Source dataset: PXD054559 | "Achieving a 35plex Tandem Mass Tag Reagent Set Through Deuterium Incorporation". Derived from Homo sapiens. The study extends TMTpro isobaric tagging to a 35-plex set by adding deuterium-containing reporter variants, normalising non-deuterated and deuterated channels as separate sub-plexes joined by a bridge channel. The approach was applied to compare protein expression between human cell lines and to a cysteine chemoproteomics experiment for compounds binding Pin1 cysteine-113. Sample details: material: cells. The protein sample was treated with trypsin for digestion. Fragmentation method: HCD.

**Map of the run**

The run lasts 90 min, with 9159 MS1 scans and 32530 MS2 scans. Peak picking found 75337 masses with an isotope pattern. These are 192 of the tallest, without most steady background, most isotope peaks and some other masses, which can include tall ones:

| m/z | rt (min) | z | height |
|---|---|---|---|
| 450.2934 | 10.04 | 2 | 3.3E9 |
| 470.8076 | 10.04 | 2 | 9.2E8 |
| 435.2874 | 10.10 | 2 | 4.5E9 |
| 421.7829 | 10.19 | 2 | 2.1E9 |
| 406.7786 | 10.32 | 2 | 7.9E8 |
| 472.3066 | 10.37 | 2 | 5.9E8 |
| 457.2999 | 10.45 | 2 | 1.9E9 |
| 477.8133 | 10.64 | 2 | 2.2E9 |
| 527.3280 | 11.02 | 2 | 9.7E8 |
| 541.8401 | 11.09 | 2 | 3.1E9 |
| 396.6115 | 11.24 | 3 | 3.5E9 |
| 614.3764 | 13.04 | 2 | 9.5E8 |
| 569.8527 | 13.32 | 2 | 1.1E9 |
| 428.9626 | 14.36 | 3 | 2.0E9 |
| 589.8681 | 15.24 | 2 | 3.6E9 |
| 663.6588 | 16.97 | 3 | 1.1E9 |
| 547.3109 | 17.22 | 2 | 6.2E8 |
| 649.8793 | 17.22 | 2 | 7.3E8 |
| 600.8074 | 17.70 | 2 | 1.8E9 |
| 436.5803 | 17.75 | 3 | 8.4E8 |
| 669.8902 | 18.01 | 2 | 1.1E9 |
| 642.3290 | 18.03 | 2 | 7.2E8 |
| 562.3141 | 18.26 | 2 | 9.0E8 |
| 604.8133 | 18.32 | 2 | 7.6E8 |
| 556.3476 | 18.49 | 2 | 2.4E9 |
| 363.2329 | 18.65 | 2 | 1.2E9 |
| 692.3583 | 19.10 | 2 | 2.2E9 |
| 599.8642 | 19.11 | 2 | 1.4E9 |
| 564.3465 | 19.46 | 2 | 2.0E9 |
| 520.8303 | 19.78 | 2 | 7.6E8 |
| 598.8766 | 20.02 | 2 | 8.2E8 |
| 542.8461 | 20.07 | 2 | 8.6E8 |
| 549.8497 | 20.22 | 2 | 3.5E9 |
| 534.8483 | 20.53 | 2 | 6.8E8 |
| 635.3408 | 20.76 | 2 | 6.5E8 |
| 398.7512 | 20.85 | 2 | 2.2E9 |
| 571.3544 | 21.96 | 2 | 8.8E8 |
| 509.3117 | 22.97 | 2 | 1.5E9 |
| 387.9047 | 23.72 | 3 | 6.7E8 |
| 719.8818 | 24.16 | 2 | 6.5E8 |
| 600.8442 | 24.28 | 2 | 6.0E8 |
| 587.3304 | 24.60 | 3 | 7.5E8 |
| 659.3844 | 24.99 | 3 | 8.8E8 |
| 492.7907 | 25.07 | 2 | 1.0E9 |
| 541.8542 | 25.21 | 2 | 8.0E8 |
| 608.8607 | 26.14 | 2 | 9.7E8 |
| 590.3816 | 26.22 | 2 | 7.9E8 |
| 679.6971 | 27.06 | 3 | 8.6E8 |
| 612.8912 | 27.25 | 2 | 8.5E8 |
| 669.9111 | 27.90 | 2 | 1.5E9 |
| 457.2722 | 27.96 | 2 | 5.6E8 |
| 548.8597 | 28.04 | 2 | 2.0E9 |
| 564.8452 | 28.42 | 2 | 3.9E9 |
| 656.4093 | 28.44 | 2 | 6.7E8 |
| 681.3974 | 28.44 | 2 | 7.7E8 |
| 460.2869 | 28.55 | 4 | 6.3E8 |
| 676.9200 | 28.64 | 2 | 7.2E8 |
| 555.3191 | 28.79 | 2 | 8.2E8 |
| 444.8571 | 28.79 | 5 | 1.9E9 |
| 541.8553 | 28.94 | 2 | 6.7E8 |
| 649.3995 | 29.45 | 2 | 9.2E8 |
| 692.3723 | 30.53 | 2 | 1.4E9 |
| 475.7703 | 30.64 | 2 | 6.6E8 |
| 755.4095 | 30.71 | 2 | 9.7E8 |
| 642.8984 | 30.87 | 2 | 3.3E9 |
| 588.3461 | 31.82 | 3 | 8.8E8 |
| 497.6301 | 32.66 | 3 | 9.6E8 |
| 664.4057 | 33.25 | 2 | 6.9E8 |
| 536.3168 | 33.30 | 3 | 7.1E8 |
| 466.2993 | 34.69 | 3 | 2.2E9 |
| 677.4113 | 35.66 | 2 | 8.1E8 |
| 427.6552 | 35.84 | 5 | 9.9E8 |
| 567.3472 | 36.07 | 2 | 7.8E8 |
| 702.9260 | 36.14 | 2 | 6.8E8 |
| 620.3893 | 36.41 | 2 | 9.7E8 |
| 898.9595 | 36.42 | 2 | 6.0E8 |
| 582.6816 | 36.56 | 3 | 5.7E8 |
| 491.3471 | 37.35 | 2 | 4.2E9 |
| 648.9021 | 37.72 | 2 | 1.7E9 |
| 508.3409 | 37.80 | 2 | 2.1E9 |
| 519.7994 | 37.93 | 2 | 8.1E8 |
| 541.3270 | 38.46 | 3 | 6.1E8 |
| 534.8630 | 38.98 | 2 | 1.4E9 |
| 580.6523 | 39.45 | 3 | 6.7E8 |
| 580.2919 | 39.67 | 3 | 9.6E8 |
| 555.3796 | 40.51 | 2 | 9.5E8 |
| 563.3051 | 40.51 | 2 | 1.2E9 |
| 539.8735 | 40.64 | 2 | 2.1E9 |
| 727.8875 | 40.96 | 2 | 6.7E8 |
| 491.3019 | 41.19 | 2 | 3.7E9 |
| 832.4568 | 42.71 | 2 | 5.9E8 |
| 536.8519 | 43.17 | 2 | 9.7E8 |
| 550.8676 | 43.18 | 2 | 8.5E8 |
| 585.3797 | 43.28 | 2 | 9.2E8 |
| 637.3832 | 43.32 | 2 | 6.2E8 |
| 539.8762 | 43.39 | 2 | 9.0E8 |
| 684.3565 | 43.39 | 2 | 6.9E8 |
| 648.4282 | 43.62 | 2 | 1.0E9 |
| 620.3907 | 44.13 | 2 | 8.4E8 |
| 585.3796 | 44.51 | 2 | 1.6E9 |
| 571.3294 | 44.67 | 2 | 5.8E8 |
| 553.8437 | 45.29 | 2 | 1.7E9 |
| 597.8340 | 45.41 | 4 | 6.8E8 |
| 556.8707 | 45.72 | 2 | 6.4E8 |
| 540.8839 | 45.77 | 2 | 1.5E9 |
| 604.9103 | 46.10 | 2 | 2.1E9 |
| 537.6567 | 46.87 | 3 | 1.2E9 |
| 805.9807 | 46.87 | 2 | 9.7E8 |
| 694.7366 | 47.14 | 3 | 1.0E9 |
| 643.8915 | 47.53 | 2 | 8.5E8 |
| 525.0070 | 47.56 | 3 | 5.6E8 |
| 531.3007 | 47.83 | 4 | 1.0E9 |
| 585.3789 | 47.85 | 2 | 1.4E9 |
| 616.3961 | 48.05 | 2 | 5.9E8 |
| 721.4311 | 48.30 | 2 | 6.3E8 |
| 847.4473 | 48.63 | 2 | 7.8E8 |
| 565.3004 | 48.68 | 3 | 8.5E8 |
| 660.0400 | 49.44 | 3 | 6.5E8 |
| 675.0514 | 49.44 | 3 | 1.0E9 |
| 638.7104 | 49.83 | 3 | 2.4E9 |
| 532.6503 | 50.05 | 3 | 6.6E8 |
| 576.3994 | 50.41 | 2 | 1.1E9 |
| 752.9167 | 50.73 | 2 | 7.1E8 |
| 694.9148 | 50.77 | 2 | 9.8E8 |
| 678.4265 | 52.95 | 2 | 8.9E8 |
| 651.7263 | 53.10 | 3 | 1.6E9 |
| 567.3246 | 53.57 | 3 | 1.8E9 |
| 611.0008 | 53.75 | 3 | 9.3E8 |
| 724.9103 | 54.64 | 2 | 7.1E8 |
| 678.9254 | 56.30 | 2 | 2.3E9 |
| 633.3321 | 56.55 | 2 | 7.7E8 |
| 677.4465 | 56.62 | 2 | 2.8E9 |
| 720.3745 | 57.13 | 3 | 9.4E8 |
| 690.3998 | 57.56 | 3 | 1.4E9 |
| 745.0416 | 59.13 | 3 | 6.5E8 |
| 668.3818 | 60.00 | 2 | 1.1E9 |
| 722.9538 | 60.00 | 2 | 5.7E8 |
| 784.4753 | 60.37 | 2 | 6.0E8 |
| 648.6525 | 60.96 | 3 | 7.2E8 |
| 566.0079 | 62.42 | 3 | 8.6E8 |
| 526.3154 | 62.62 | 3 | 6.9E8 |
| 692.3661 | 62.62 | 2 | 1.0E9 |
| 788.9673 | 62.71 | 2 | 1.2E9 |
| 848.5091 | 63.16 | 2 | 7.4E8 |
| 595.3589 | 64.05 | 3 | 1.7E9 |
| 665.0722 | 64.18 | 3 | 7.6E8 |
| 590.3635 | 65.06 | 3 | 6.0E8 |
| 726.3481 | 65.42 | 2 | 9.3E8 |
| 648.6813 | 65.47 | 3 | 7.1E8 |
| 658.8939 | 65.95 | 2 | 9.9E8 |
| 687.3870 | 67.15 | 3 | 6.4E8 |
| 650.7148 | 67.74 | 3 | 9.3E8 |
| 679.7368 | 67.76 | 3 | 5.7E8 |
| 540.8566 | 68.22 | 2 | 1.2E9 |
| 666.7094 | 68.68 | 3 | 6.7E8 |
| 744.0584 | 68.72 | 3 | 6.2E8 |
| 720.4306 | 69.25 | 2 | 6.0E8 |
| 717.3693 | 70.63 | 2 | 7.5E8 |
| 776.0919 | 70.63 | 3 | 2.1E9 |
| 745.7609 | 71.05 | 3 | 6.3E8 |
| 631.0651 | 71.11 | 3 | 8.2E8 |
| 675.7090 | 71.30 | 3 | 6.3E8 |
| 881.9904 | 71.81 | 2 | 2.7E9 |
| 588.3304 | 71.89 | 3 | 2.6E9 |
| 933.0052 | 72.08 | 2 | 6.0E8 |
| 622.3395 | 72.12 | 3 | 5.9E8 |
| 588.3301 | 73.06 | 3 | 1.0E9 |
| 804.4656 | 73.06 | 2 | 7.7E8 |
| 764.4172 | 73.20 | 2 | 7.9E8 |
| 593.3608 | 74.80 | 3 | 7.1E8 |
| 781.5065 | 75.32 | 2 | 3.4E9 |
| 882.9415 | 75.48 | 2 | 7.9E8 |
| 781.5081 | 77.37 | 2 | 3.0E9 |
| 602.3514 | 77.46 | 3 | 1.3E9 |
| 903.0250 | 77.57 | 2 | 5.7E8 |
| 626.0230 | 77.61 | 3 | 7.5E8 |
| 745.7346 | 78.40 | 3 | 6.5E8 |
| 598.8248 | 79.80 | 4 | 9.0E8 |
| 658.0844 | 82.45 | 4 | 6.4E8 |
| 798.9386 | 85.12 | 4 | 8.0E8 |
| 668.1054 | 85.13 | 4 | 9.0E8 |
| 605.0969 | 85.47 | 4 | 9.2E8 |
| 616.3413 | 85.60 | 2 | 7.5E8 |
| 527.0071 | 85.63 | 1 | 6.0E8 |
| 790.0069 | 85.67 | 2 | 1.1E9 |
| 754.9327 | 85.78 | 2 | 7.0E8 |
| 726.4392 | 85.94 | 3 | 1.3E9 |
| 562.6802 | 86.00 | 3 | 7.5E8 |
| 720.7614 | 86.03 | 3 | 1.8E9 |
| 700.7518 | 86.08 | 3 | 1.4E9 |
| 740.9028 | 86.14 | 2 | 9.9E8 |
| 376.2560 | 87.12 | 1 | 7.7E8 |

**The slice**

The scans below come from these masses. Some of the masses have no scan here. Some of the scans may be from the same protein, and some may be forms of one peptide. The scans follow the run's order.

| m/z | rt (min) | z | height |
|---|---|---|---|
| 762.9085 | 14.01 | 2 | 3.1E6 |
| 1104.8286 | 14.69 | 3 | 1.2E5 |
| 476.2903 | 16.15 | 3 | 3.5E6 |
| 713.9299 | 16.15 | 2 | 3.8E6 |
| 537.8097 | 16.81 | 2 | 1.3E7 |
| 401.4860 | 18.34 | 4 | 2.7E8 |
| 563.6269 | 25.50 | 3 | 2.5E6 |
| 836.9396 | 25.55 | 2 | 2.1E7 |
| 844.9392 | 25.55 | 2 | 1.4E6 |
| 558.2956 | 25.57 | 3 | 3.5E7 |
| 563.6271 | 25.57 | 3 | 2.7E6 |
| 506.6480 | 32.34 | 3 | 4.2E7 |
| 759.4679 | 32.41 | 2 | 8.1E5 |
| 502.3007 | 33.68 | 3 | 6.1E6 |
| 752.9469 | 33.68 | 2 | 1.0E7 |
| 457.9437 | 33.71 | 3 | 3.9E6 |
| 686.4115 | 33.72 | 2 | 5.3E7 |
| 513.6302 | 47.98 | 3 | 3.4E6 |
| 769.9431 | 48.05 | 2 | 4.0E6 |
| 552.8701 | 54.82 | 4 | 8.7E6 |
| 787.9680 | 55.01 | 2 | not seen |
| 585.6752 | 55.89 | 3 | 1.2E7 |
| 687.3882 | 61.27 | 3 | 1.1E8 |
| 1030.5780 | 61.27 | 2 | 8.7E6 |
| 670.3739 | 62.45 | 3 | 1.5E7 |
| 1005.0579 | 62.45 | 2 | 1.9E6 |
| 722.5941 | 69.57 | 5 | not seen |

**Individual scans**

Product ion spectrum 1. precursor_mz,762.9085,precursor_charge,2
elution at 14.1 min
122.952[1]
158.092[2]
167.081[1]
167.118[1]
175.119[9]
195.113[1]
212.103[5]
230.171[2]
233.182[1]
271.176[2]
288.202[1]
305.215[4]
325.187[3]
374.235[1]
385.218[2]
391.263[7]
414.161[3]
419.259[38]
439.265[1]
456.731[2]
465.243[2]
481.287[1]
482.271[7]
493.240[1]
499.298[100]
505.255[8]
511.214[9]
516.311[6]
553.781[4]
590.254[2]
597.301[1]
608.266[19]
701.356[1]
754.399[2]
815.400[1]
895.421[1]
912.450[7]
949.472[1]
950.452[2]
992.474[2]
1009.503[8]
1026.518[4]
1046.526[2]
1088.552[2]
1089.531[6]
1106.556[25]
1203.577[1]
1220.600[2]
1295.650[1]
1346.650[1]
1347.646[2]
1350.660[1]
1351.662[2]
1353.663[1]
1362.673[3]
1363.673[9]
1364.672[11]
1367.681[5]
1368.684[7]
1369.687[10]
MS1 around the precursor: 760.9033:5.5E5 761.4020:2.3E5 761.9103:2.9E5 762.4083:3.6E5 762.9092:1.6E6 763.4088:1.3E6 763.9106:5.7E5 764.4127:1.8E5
Annotation:
175.119	y1 +R
288.202	y2 +L
499.298	y4 +PN
701.356	y6 +SD
815.400	y7 +N
912.450	y8 +P
456.731	y8++
1009.503	y9 +P
505.255	y9++
1106.556	y10 +P
553.781	y10++
419.259	b1 +(tmtpro)-N
516.311	b2 +P
1026.518	b7
158.092	y1-NH3
271.176	y2-NH3
385.218	y3-NH3
481.287	y4-H2O
482.271	y4-NH3
597.301	y5-NH3
895.421	y8-NH3
992.474	y9-NH3
1088.552	y10-H2O
1089.531	y10-NH3
391.263	a1
754.399	prec-NH3++
167.118	internal PP-CO
195.113	internal PP
212.103	internal PN
325.187	internal PNL
414.161	internal PNSD
493.240	internal PPPNS
511.214	internal PPNSD
608.266	internal PPPNSD
305.215	tag ion
Plausible peptides:
1. (tmtpro)-NPPPNSDPNLR [99%]
Source protein: Far upstream element-binding protein 3 (FUBP3, Q96I24)

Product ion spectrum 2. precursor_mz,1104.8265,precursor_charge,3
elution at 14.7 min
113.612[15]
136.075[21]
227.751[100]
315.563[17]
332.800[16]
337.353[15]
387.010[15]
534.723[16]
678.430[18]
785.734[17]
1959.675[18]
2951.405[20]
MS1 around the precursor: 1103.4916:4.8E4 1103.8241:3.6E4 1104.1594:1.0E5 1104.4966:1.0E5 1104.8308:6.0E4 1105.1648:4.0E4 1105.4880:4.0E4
Annotation: none made
Plausible peptides: no peptide assigned

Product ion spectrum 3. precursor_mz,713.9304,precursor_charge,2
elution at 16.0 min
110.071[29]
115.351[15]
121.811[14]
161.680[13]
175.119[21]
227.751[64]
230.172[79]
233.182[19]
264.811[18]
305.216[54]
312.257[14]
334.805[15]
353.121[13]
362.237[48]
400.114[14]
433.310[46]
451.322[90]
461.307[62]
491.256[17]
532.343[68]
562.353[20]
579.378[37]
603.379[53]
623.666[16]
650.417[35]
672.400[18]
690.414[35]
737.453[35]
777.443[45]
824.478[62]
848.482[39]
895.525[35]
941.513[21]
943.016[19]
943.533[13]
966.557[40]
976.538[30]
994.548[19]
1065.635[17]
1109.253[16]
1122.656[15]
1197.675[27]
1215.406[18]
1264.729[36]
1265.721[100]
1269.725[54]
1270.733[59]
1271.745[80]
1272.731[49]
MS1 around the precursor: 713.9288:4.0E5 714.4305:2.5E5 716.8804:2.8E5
Annotation:
451.322	y1 +K(tmtpro)
579.378	y2 +Q
650.417	y3 +A
737.453	y4 +S
824.478	y5 +S
895.525	y6 +A
966.557	y7 +A
1065.635	y8 +V
362.237	b1 +(tmtpro)-G
461.307	b2 +V
532.343	b3 +A
603.379	b4 +A
690.414	b5 +S
777.443	b6 +S
848.482	b7 +A
976.538	b8 +Q
562.353	y2-NH3
672.400	b5-H2O
433.310	a2
305.216	tag ion
Plausible peptides:
1. (tmtpro)-GVAASSAQK(tmtpro) [99%]
Source protein: ATP-dependent RNA helicase DDX55 (DDX55, Q8NHQ9)

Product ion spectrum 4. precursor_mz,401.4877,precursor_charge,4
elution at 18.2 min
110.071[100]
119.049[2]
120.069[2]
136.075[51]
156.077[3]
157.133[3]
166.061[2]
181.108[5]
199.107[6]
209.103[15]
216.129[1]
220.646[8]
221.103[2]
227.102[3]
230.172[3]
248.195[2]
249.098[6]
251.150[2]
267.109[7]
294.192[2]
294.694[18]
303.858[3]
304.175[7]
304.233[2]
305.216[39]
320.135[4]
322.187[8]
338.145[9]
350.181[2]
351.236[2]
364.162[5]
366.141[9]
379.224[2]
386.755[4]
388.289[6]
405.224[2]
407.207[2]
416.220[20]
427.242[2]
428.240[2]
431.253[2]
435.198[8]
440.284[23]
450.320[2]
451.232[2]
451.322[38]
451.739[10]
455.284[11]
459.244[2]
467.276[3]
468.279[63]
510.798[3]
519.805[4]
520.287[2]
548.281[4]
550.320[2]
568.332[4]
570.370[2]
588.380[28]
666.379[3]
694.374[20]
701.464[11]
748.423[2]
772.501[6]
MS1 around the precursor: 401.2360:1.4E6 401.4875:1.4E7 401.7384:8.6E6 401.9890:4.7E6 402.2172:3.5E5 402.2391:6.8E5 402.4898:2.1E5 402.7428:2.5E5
Annotation:
451.322	y1 +K(tmtpro)
588.380	y2 +H
294.694	y2++
701.464	y3 +I
351.236	y3++
772.501	y4 +A
386.755	y4++
455.284	y5++ +H
303.858	y5+++
519.805	y6++ +E
568.332	y7++ +P
379.224	y7+++
468.279	b1 +(tmtpro)-Y
694.374	b3 +PE
416.220	b4++ +H
451.739	b5++ +A
570.370	y2-H2O
510.798	y6-H2O++
440.284	a1
666.379	a3
181.108	internal HA-CO
199.107	internal PE-CO
209.103	internal HA
227.102	internal PE
249.098	internal EH-H2O
251.150	internal IH
267.109	internal EH
320.135	internal EHA-H2O
322.187	internal HAI
338.145	internal EHA
364.162	internal PEH
435.198	internal PEHA
451.232	internal EHAI
459.244	internal HAIH
548.281	internal PEHAI
110.071	immonium H
136.075	immonium Y
305.216	tag ion
Plausible peptides:
1. (tmtpro)-YPEHAIHK(tmtpro) [99%]
Source protein: DNA replication licensing factor MCM5 (MCM5, P33992)

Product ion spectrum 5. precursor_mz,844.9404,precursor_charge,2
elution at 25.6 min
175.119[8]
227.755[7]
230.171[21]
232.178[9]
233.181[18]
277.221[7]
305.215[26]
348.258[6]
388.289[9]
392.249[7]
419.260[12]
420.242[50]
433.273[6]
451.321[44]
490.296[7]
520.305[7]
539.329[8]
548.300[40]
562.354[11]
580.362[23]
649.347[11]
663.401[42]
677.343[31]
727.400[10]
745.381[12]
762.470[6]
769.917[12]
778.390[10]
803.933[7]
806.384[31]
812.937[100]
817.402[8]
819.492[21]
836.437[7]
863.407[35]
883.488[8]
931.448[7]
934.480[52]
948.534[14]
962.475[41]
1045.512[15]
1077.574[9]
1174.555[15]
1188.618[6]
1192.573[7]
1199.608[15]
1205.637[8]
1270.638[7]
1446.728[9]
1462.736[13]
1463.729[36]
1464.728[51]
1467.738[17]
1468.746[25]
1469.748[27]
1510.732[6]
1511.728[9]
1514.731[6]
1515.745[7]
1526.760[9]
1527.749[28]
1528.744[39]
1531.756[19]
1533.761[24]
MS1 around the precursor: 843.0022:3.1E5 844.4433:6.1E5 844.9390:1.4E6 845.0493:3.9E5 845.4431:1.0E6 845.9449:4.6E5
Annotation:
451.321	y1 +K(tmtpro)
580.362	y2 +E
727.400	y3 +M(ox)
883.488	y5 +GV
420.242	b1 +(tmtpro)-D
548.300	b2 +Q
677.343	b3 +E
806.384	b4 +E
863.407	b5 +G
962.475	b6 +V
562.354	y2-H2O
663.401	y3-CH4SO
762.470	y4-CH4SO
819.492	y5-CH4SO
948.534	y6-CH4SO
1077.574	y7-CH4SO
1205.637	y8-CH4SO
1045.512	b7-CH4SO
1174.555	b8-CH4SO
392.249	a1
520.305	a2
649.347	a3
778.390	a4
934.480	a6
812.937	prec-CH4SO++
305.215	tag ion
Plausible peptides:
1. (tmtpro)-DQEEGVM(ox)EK(tmtpro) [99%]
Source protein: Metal cation symporter ZIP14 (SLC39A14, Q15043)

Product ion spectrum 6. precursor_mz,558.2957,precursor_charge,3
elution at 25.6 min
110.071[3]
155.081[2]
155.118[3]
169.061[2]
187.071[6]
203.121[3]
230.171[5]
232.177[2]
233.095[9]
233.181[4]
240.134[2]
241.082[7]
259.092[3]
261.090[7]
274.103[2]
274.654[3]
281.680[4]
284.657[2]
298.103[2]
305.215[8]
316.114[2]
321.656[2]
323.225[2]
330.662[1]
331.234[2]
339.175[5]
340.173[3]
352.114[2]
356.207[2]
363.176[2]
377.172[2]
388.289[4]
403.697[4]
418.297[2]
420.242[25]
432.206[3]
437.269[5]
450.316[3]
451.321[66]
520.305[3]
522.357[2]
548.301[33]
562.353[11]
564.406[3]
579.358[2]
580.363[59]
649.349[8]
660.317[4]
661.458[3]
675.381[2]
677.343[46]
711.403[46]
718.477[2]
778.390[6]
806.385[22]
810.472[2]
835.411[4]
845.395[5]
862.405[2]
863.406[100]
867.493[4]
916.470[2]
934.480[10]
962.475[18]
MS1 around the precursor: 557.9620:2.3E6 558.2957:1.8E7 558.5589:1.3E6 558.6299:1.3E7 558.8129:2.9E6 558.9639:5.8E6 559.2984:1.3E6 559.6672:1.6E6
Compared with scan 5, this peptide measures about 16.00 Da lighter. The peaks in common include scan 5's b1, b2, b3, b4, b5, b6, y1 and y2. Shifted by that mass: scan 5's y3 to 711.403, y5 to 867.493.
Annotation:
451.321	y1 +K(tmtpro)
580.363	y2 +E
711.403	y3 +M
356.207	y3++
810.472	y4 +V
867.493	y5 +G
420.242	b1 +(tmtpro)-D
548.301	b2 +Q
677.343	b3 +E
806.385	b4 +E
863.406	b5 +G
962.475	b6 +V
562.353	y2-H2O
281.680	y2-H2O++
660.317	b3-NH3
845.395	b5-H2O
520.305	a2
649.349	a3
778.390	a4
835.411	a5
934.480	a6
169.061	internal EG-H2O
187.071	internal EG
233.095	internal ME-CO
241.082	internal EE-H2O
259.092	internal EE
261.090	internal ME
298.103	internal EEG-H2O
316.114	internal EEG
305.215	tag ion
Plausible peptides:
1. (tmtpro)-DQEEGVMEK(tmtpro) [99%]
Source protein: Metal cation symporter ZIP14 (SLC39A14, Q15043)

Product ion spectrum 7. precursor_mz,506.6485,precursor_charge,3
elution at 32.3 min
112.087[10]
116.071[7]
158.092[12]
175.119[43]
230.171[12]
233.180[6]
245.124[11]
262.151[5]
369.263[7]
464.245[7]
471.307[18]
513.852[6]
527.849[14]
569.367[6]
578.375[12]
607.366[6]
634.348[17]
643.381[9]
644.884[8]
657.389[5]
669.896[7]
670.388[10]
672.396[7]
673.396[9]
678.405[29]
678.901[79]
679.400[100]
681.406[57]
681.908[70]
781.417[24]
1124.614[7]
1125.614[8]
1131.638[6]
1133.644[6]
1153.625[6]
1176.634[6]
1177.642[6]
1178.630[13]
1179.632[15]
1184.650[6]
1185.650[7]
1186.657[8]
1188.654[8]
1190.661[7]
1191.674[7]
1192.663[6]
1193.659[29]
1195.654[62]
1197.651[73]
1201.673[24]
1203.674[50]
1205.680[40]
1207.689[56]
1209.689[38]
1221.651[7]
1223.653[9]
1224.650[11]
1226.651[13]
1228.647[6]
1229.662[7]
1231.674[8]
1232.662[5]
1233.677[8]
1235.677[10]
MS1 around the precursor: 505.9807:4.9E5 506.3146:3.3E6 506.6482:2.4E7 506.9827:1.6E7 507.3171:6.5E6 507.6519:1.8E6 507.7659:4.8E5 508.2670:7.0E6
Annotation:
175.119	y1 +R
262.151	y2 +S
464.245	y4 +TT
634.348	y6 +GL
781.417	y7 +F
369.263	b1++ +(tmtpro)-K(tmtpro)
471.307	b3++ +FG
527.849	b4++ +L
578.375	b5++ +T
158.092	y1-NH3
245.124	y2-NH3
569.367	b5-H2O++
112.087	immonium R-NH3
Plausible peptides:
1. (tmtpro)-K(tmtpro)FGLTTSR [90%]
Source protein: DNA replication licensing factor MCM5 (MCM5, P33992)

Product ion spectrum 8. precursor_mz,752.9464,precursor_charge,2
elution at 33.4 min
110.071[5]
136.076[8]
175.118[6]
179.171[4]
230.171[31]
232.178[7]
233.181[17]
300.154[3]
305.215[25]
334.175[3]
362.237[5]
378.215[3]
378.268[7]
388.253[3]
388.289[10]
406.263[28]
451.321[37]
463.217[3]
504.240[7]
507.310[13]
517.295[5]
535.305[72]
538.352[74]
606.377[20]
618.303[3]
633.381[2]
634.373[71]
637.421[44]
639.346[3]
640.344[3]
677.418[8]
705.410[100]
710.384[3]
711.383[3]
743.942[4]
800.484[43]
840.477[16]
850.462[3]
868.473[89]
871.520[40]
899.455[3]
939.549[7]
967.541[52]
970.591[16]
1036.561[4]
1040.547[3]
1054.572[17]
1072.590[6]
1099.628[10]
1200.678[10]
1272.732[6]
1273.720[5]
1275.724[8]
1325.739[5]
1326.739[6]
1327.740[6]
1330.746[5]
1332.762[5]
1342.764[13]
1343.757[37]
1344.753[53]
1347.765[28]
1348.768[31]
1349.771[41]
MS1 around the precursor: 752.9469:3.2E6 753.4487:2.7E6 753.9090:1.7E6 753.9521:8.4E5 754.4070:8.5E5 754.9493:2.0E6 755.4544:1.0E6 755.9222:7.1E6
Annotation:
451.321	y1 +K(tmtpro)
538.352	y2 +S
637.421	y3 +V
800.484	y4 +Y
871.520	y5 +A
970.591	y6 +V
1099.628	y7 +E
406.263	b1 +(tmtpro)-T
535.305	b2 +E
634.373	b3 +V
705.410	b4 +A
868.473	b5 +Y
967.541	b6 +V
1054.572	b7 +S
517.295	b2-H2O
850.462	b5-H2O
1036.561	b7-H2O
378.268	a1
507.310	a2
606.377	a3
677.418	a4
840.477	a5
939.549	a6
743.942	prec-H2O++
300.154	internal EVA
334.175	internal VAY
463.217	internal EVAY
136.076	immonium Y
305.215	tag ion
Plausible peptides:
1. (tmtpro)-TEVAYVSK(tmtpro) [99%]
Source protein: Polyribonucleotide 5'-hydroxyl-kinase Clp1 (CLP1, Q92989)

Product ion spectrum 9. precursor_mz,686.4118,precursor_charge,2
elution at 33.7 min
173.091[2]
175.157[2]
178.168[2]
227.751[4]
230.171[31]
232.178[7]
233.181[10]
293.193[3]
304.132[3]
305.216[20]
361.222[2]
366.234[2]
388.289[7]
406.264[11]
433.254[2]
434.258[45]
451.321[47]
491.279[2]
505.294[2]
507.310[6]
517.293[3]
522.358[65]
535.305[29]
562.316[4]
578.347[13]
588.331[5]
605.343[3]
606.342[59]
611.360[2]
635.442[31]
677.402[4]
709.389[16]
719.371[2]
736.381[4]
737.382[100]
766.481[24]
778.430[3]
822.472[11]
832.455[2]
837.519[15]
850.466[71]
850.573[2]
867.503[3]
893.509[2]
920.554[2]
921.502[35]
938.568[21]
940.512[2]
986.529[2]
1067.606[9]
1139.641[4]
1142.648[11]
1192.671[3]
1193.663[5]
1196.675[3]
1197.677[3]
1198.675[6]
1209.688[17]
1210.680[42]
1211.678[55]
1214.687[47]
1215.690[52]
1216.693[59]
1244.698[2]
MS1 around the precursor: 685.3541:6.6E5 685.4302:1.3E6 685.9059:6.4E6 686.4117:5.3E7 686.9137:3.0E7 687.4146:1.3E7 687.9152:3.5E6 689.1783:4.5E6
Annotation:
451.321	y1 +K(tmtpro)
522.358	y2 +A
635.442	y3 +I
766.481	y4 +M
837.519	y5 +A
938.568	y6 +T
434.258	b1 +(tmtpro)-E
535.305	b2 +T
606.342	b3 +A
737.382	b4 +M
850.466	b5 +I
921.502	b6 +A
920.554	y6-H2O
517.293	b2-H2O
588.331	b3-H2O
719.371	b4-H2O
832.455	b5-H2O
406.264	a1
507.310	a2
578.347	a3
709.389	a4
822.472	a5
893.509	a6
677.402	prec-H2O++
173.091	internal TA
304.132	internal TAM
305.216	tag ion
Plausible peptides:
1. (tmtpro)-ETAMIAK(tmtpro) [99%]
Source protein: Striatin (STRN, O43815)

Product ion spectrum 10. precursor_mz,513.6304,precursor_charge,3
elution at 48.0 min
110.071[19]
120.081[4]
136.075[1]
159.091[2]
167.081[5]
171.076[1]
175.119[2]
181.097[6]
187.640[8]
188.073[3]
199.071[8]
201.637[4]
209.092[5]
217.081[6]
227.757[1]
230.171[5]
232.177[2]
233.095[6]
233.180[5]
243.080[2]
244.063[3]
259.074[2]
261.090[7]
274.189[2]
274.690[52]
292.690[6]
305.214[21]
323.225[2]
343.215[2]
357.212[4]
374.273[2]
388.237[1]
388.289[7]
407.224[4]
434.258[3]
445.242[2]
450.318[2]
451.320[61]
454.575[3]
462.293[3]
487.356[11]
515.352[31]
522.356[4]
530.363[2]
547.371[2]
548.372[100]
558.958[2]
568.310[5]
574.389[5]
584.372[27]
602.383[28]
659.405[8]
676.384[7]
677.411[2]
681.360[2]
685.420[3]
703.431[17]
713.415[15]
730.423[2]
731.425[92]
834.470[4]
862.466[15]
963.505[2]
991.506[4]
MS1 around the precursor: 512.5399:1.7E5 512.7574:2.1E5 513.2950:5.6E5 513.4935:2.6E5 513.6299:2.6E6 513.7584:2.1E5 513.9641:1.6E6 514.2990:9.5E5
Annotation:
451.320	y1 +K(tmtpro)
548.372	y2 +P
274.690	y2++
677.411	y3 +E
515.352	b2 +(tmtpro)-PL
602.383	b3 +S
731.425	b4 +E
862.466	b5 +M
991.506	b6 +E
530.363	y2-H2O
659.405	y3-H2O
584.372	b3-H2O
713.415	b4-H2O
374.273	a1
487.356	a2
574.389	a3
703.431	a4
834.470	a5
199.071	internal SE-H2O
217.081	internal SE
233.095	internal EM-CO
243.080	internal EM-H2O
261.090	internal EM
305.214	tag ion
Plausible peptides:
1. (tmtpro)-PLSEMEPK(tmtpro) [99%]
Source protein: Rho guanine nucleotide exchange factor 10 (ARHGEF10, O15013)

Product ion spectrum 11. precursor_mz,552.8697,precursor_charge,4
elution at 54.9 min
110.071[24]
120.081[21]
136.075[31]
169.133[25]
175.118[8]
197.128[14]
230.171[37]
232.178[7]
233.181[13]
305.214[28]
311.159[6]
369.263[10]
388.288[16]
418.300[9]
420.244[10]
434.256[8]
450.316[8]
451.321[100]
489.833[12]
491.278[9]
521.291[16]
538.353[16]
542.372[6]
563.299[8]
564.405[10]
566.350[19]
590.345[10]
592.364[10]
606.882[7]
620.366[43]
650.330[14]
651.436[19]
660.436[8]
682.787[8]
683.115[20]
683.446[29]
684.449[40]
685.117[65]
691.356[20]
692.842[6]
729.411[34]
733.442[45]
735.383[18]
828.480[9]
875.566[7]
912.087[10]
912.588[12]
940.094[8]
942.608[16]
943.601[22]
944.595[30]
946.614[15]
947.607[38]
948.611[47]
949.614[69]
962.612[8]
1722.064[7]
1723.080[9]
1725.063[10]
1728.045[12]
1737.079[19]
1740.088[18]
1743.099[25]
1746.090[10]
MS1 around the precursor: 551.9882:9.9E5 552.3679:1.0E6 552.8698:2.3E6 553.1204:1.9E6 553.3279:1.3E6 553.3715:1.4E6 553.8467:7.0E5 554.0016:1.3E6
Annotation:
451.321	y1 +K(tmtpro)
542.372	y4++ +SLK(tmtpro)
369.263	b1++ +(tmtpro)-K(tmtpro)
489.833	b3++ +LQ
606.882	b5++ +FS
120.081	immonium F
305.214	tag ion
Plausible peptides:
1. (tmtpro)-K(tmtpro)LQFSLK(tmtpro)K(tmtpro) [90%]
Source protein: Transcription factor BTF3 (BTF3, P20290)

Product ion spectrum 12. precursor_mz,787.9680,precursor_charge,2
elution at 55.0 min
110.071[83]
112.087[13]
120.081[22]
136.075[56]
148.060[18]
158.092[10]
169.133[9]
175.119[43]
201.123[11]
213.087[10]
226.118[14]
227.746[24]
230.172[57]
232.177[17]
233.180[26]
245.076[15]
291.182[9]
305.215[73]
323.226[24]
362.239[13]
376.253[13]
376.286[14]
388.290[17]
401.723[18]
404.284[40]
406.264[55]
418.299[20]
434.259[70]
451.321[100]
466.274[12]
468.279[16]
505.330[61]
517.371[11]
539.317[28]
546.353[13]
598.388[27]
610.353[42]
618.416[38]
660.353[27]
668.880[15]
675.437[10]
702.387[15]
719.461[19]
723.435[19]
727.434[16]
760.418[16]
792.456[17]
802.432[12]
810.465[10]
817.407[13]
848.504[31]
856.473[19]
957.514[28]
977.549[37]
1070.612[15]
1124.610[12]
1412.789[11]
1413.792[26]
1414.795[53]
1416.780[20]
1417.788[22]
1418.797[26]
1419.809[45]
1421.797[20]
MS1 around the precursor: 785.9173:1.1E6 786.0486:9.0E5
Annotation:
451.321	y1 +K(tmtpro)
598.388	y2 +F
727.434	y3 +E
856.473	y4 +E
957.514	y5 +T
1070.612	y6 +I
406.264	b1 +(tmtpro)-T
505.330	b2 +V
618.416	b3 +I
719.461	b4 +T
848.504	b5 +E
977.549	b6 +E
1124.610	b7 +F
120.081	immonium F
305.215	tag ion
Plausible peptides:
1. (tmtpro)-TVITEEFK(tmtpro) [99%]
Source protein: Far upstream element-binding protein 3 (FUBP3, Q96I24)

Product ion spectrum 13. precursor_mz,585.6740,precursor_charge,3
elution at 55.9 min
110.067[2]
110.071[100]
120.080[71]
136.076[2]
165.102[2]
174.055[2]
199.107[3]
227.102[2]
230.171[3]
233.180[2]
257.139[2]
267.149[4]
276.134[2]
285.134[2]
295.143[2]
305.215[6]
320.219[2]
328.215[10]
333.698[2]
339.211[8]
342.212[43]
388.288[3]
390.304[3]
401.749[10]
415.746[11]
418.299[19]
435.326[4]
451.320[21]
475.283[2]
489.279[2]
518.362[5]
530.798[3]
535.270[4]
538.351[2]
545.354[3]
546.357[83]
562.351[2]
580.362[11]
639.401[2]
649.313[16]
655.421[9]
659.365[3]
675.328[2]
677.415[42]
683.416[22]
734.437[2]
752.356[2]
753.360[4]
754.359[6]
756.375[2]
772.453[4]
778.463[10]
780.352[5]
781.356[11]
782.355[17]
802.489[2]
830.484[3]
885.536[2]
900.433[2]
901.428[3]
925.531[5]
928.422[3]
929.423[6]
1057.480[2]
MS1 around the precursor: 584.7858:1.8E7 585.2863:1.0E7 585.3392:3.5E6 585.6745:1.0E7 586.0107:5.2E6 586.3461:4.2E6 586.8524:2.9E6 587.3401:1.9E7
Annotation:
451.320	y1 +K(tmtpro)
580.362	y2 +E
677.415	y3 +P
339.211	y3++
778.463	y4 +T
925.531	y5 +F
418.299	b1 +(tmtpro)-L
546.357	b2 +Q
683.416	b3 +H
342.212	b3++
830.484	b4 +F
415.746	b4++
489.279	b5++ +F
562.351	y2-H2O
333.698	b3-NH3++
530.798	b6-H2O++
390.304	a1
518.362	a2
655.421	a3
802.489	a4
199.107	internal TP
227.102	internal PE
257.139	internal HF-CO
267.149	internal FF-CO
285.134	internal HF
295.143	internal FF
110.071	immonium H
120.080	immonium F
305.215	tag ion
Plausible peptides:
1. (tmtpro)-LQHFFTPEK(tmtpro) [99%]
Source protein: Rho guanine nucleotide exchange factor 10 (ARHGEF10, O15013)

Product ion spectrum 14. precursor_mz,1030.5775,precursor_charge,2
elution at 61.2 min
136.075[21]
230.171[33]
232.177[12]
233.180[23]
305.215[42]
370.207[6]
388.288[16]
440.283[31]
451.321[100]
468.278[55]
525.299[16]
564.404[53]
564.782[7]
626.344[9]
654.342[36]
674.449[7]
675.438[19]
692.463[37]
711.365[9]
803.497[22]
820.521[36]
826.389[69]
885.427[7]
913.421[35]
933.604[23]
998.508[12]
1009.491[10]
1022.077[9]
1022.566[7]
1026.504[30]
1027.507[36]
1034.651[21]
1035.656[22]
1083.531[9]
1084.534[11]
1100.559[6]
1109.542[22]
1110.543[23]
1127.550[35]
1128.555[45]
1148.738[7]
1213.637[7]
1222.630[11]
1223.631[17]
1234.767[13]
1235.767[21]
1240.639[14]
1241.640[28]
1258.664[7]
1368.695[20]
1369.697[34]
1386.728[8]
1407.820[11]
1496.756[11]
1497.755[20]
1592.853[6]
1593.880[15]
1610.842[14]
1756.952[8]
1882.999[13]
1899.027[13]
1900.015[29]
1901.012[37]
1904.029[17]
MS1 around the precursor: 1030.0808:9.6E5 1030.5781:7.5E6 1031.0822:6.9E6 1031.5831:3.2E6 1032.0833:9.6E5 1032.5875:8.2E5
Annotation:
451.321	y1 +K(tmtpro)
564.404	y2 +L
692.463	y3 +Q
820.521	y4 +Q
933.604	y5 +L
1034.651	y6 +T
1234.767	y8 +SL
468.278	b1 +(tmtpro)-Y
525.299	b2 +G
654.342	b3 +E
711.365	b4 +G
826.389	b5 +D
913.421	b6 +S
1026.504	b7 +L
1127.550	b8 +T
1240.639	b9 +L
1368.695	b10 +Q
1496.756	b11 +Q
674.449	y3-H2O
675.438	y3-NH3
803.497	y4-NH3
1109.542	b8-H2O
1222.630	b9-H2O
440.283	a1
626.344	a3
885.427	a6
998.508	a7
370.207	internal LQQ
136.075	immonium Y
305.215	tag ion
1027.507	b7 13C
1035.656	y6 13C
1110.543	b8-H2O 13C
1128.555	b8 13C
Plausible peptides:
1. (tmtpro)-YGEGDSLTLQQLK(tmtpro) [99%]
Source protein: Metal cation symporter ZIP14 (SLC39A14, Q15043)

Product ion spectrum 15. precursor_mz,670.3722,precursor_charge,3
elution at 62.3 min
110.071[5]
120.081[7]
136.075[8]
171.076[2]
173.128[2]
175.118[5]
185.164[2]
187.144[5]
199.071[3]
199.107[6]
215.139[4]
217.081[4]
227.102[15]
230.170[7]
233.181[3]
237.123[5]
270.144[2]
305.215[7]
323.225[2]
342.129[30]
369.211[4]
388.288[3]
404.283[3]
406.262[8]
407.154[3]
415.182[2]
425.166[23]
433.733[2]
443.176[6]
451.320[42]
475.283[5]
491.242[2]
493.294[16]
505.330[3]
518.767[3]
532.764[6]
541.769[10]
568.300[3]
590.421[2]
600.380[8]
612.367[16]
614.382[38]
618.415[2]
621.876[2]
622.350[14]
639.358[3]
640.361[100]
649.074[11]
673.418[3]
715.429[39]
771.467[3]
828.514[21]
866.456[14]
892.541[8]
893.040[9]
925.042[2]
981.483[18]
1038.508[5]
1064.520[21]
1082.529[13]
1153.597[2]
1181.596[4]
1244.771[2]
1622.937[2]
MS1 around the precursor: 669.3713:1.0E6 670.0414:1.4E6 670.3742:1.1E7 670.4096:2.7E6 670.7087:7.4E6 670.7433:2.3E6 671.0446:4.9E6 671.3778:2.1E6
Annotation:
451.320	y1 +K(tmtpro)
614.382	y2 +Y
715.429	y3 +T
828.514	y4 +I
406.262	b1 +(tmtpro)-T
493.294	b2 +S
640.361	b3 +F
866.456	b5 +PE
981.483	b6 +D
1082.529	b7 +T
1181.596	b8 +V
475.283	b2-H2O
622.350	b3-H2O
1064.520	b7-H2O
612.367	a3
1153.597	a8
187.144	internal IT-CO
199.071	internal DT-H2O
199.107	internal PE-CO
215.139	internal IT
217.081	internal DT
227.102	internal PE
342.129	internal PED
443.176	internal PEDT
120.081	immonium F
136.075	immonium Y
305.215	tag ion
Plausible peptides:
1. (tmtpro)-TSFPEDTVITYK(tmtpro) [99%]
Source protein: Complement decay-accelerating factor (CD55, P08174)

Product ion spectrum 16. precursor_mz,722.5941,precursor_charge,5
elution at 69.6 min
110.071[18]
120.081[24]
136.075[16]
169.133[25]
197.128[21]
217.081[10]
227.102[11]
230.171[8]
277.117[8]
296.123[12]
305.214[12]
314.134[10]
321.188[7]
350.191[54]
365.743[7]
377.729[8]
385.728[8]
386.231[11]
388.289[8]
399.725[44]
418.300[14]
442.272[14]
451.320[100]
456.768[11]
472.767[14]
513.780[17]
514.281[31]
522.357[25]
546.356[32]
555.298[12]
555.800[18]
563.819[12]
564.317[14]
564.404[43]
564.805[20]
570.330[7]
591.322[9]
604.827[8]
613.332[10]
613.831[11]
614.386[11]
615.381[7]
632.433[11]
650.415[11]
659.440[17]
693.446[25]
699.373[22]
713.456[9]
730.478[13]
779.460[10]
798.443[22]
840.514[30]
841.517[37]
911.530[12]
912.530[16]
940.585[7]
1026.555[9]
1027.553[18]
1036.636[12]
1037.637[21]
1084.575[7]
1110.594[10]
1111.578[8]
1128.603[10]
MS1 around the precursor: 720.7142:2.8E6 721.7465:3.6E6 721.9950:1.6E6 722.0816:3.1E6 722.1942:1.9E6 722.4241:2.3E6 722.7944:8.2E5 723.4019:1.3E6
Annotation:
451.320	y1 +K(tmtpro)
522.357	y2 +A
650.415	y3 +Q
779.460	y4 +E
418.300	b1 +(tmtpro)-I
546.356	b2 +Q
659.440	b3 +I
730.478	b4 +A
713.456	b4-NH3
296.123	internal PES-H2O
314.134	internal PES
305.214	tag ion
Plausible peptides:
1. (tmtpro)-IQIASESSGIPERPC(cam)VLTGTPESIEQAK(tmtpro) at M+3 [90%]
Source protein: Far upstream element-binding protein 3 (FUBP3, Q96I24)

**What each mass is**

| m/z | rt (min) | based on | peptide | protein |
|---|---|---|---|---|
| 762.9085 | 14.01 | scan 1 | (tmtpro)-NPPPNSDPNLR | FUBP3 |
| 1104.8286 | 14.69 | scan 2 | not assigned | - |
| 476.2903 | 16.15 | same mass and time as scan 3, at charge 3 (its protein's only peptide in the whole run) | (tmtpro)-GVAASSAQK(tmtpro) | DDX55 (rests on one peptide) |
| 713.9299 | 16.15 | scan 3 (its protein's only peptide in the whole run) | (tmtpro)-GVAASSAQK(tmtpro) | DDX55 (rests on one peptide) |
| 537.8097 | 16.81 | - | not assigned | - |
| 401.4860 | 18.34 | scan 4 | (tmtpro)-YPEHAIHK(tmtpro) | MCM5 |
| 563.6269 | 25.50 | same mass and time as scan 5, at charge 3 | (tmtpro)-DQEEGVM(ox)EK(tmtpro) | SLC39A14 |
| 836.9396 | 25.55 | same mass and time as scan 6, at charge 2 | (tmtpro)-DQEEGVMEK(tmtpro) | SLC39A14 |
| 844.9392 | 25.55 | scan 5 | (tmtpro)-DQEEGVM(ox)EK(tmtpro) | SLC39A14 |
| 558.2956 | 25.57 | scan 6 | (tmtpro)-DQEEGVMEK(tmtpro) | SLC39A14 |
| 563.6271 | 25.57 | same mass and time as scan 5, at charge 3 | (tmtpro)-DQEEGVM(ox)EK(tmtpro) | SLC39A14 |
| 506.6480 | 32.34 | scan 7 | (tmtpro)-K(tmtpro)FGLTTSR | MCM5 |
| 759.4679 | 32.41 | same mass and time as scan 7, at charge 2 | (tmtpro)-K(tmtpro)FGLTTSR | MCM5 |
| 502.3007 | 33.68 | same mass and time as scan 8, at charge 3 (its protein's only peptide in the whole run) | (tmtpro)-TEVAYVSK(tmtpro) | CLP1 (rests on one peptide) |
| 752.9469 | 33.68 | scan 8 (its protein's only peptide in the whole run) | (tmtpro)-TEVAYVSK(tmtpro) | CLP1 (rests on one peptide) |
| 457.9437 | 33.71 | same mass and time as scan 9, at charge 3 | (tmtpro)-ETAMIAK(tmtpro) | STRN |
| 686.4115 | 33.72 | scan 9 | (tmtpro)-ETAMIAK(tmtpro) | STRN |
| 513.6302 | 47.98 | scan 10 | (tmtpro)-PLSEMEPK(tmtpro) | ARHGEF10 |
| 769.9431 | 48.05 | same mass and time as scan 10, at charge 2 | (tmtpro)-PLSEMEPK(tmtpro) | ARHGEF10 |
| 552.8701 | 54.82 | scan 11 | (tmtpro)-K(tmtpro)LQFSLK(tmtpro)K(tmtpro) | BTF3 |
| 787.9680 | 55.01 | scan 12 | (tmtpro)-TVITEEFK(tmtpro) | FUBP3 |
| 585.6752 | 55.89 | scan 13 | (tmtpro)-LQHFFTPEK(tmtpro) | ARHGEF10 |
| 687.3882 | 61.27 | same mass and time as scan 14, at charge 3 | (tmtpro)-YGEGDSLTLQQLK(tmtpro) | SLC39A14 |
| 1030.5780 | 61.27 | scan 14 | (tmtpro)-YGEGDSLTLQQLK(tmtpro) | SLC39A14 |
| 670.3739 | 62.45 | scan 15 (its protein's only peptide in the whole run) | (tmtpro)-TSFPEDTVITYK(tmtpro) | CD55 (rests on one peptide) |
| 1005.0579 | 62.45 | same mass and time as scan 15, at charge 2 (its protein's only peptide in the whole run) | (tmtpro)-TSFPEDTVITYK(tmtpro) | CD55 (rests on one peptide) |
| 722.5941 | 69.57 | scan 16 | (tmtpro)-IQIASESSGIPERPC(cam)VLTGTPESIEQAK(tmtpro) at M+3 | FUBP3 |

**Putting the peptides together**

- Scans 1, 12 and 16: 3 peptides of Far upstream element-binding protein 3 (FUBP3, Q96I24). These scans cover residues 76-83, 111-138 and 393-403 of its 572 residues.
- Scans 4 and 7: 2 peptides of DNA replication licensing factor MCM5 (MCM5, P33992). These scans cover residues 273-280 and 703-710 of its 734 residues.
- Scans 5, 6 and 14: 2 peptides of Metal cation symporter ZIP14 (SLC39A14, Q15043). These scans cover residues 51-63 and 268-276 of its 492 residues.
- Scans 10 and 13: 2 peptides of Rho guanine nucleotide exchange factor 10 (ARHGEF10, O15013). These scans cover residues 450-457 and 1014-1022 of its 1369 residues.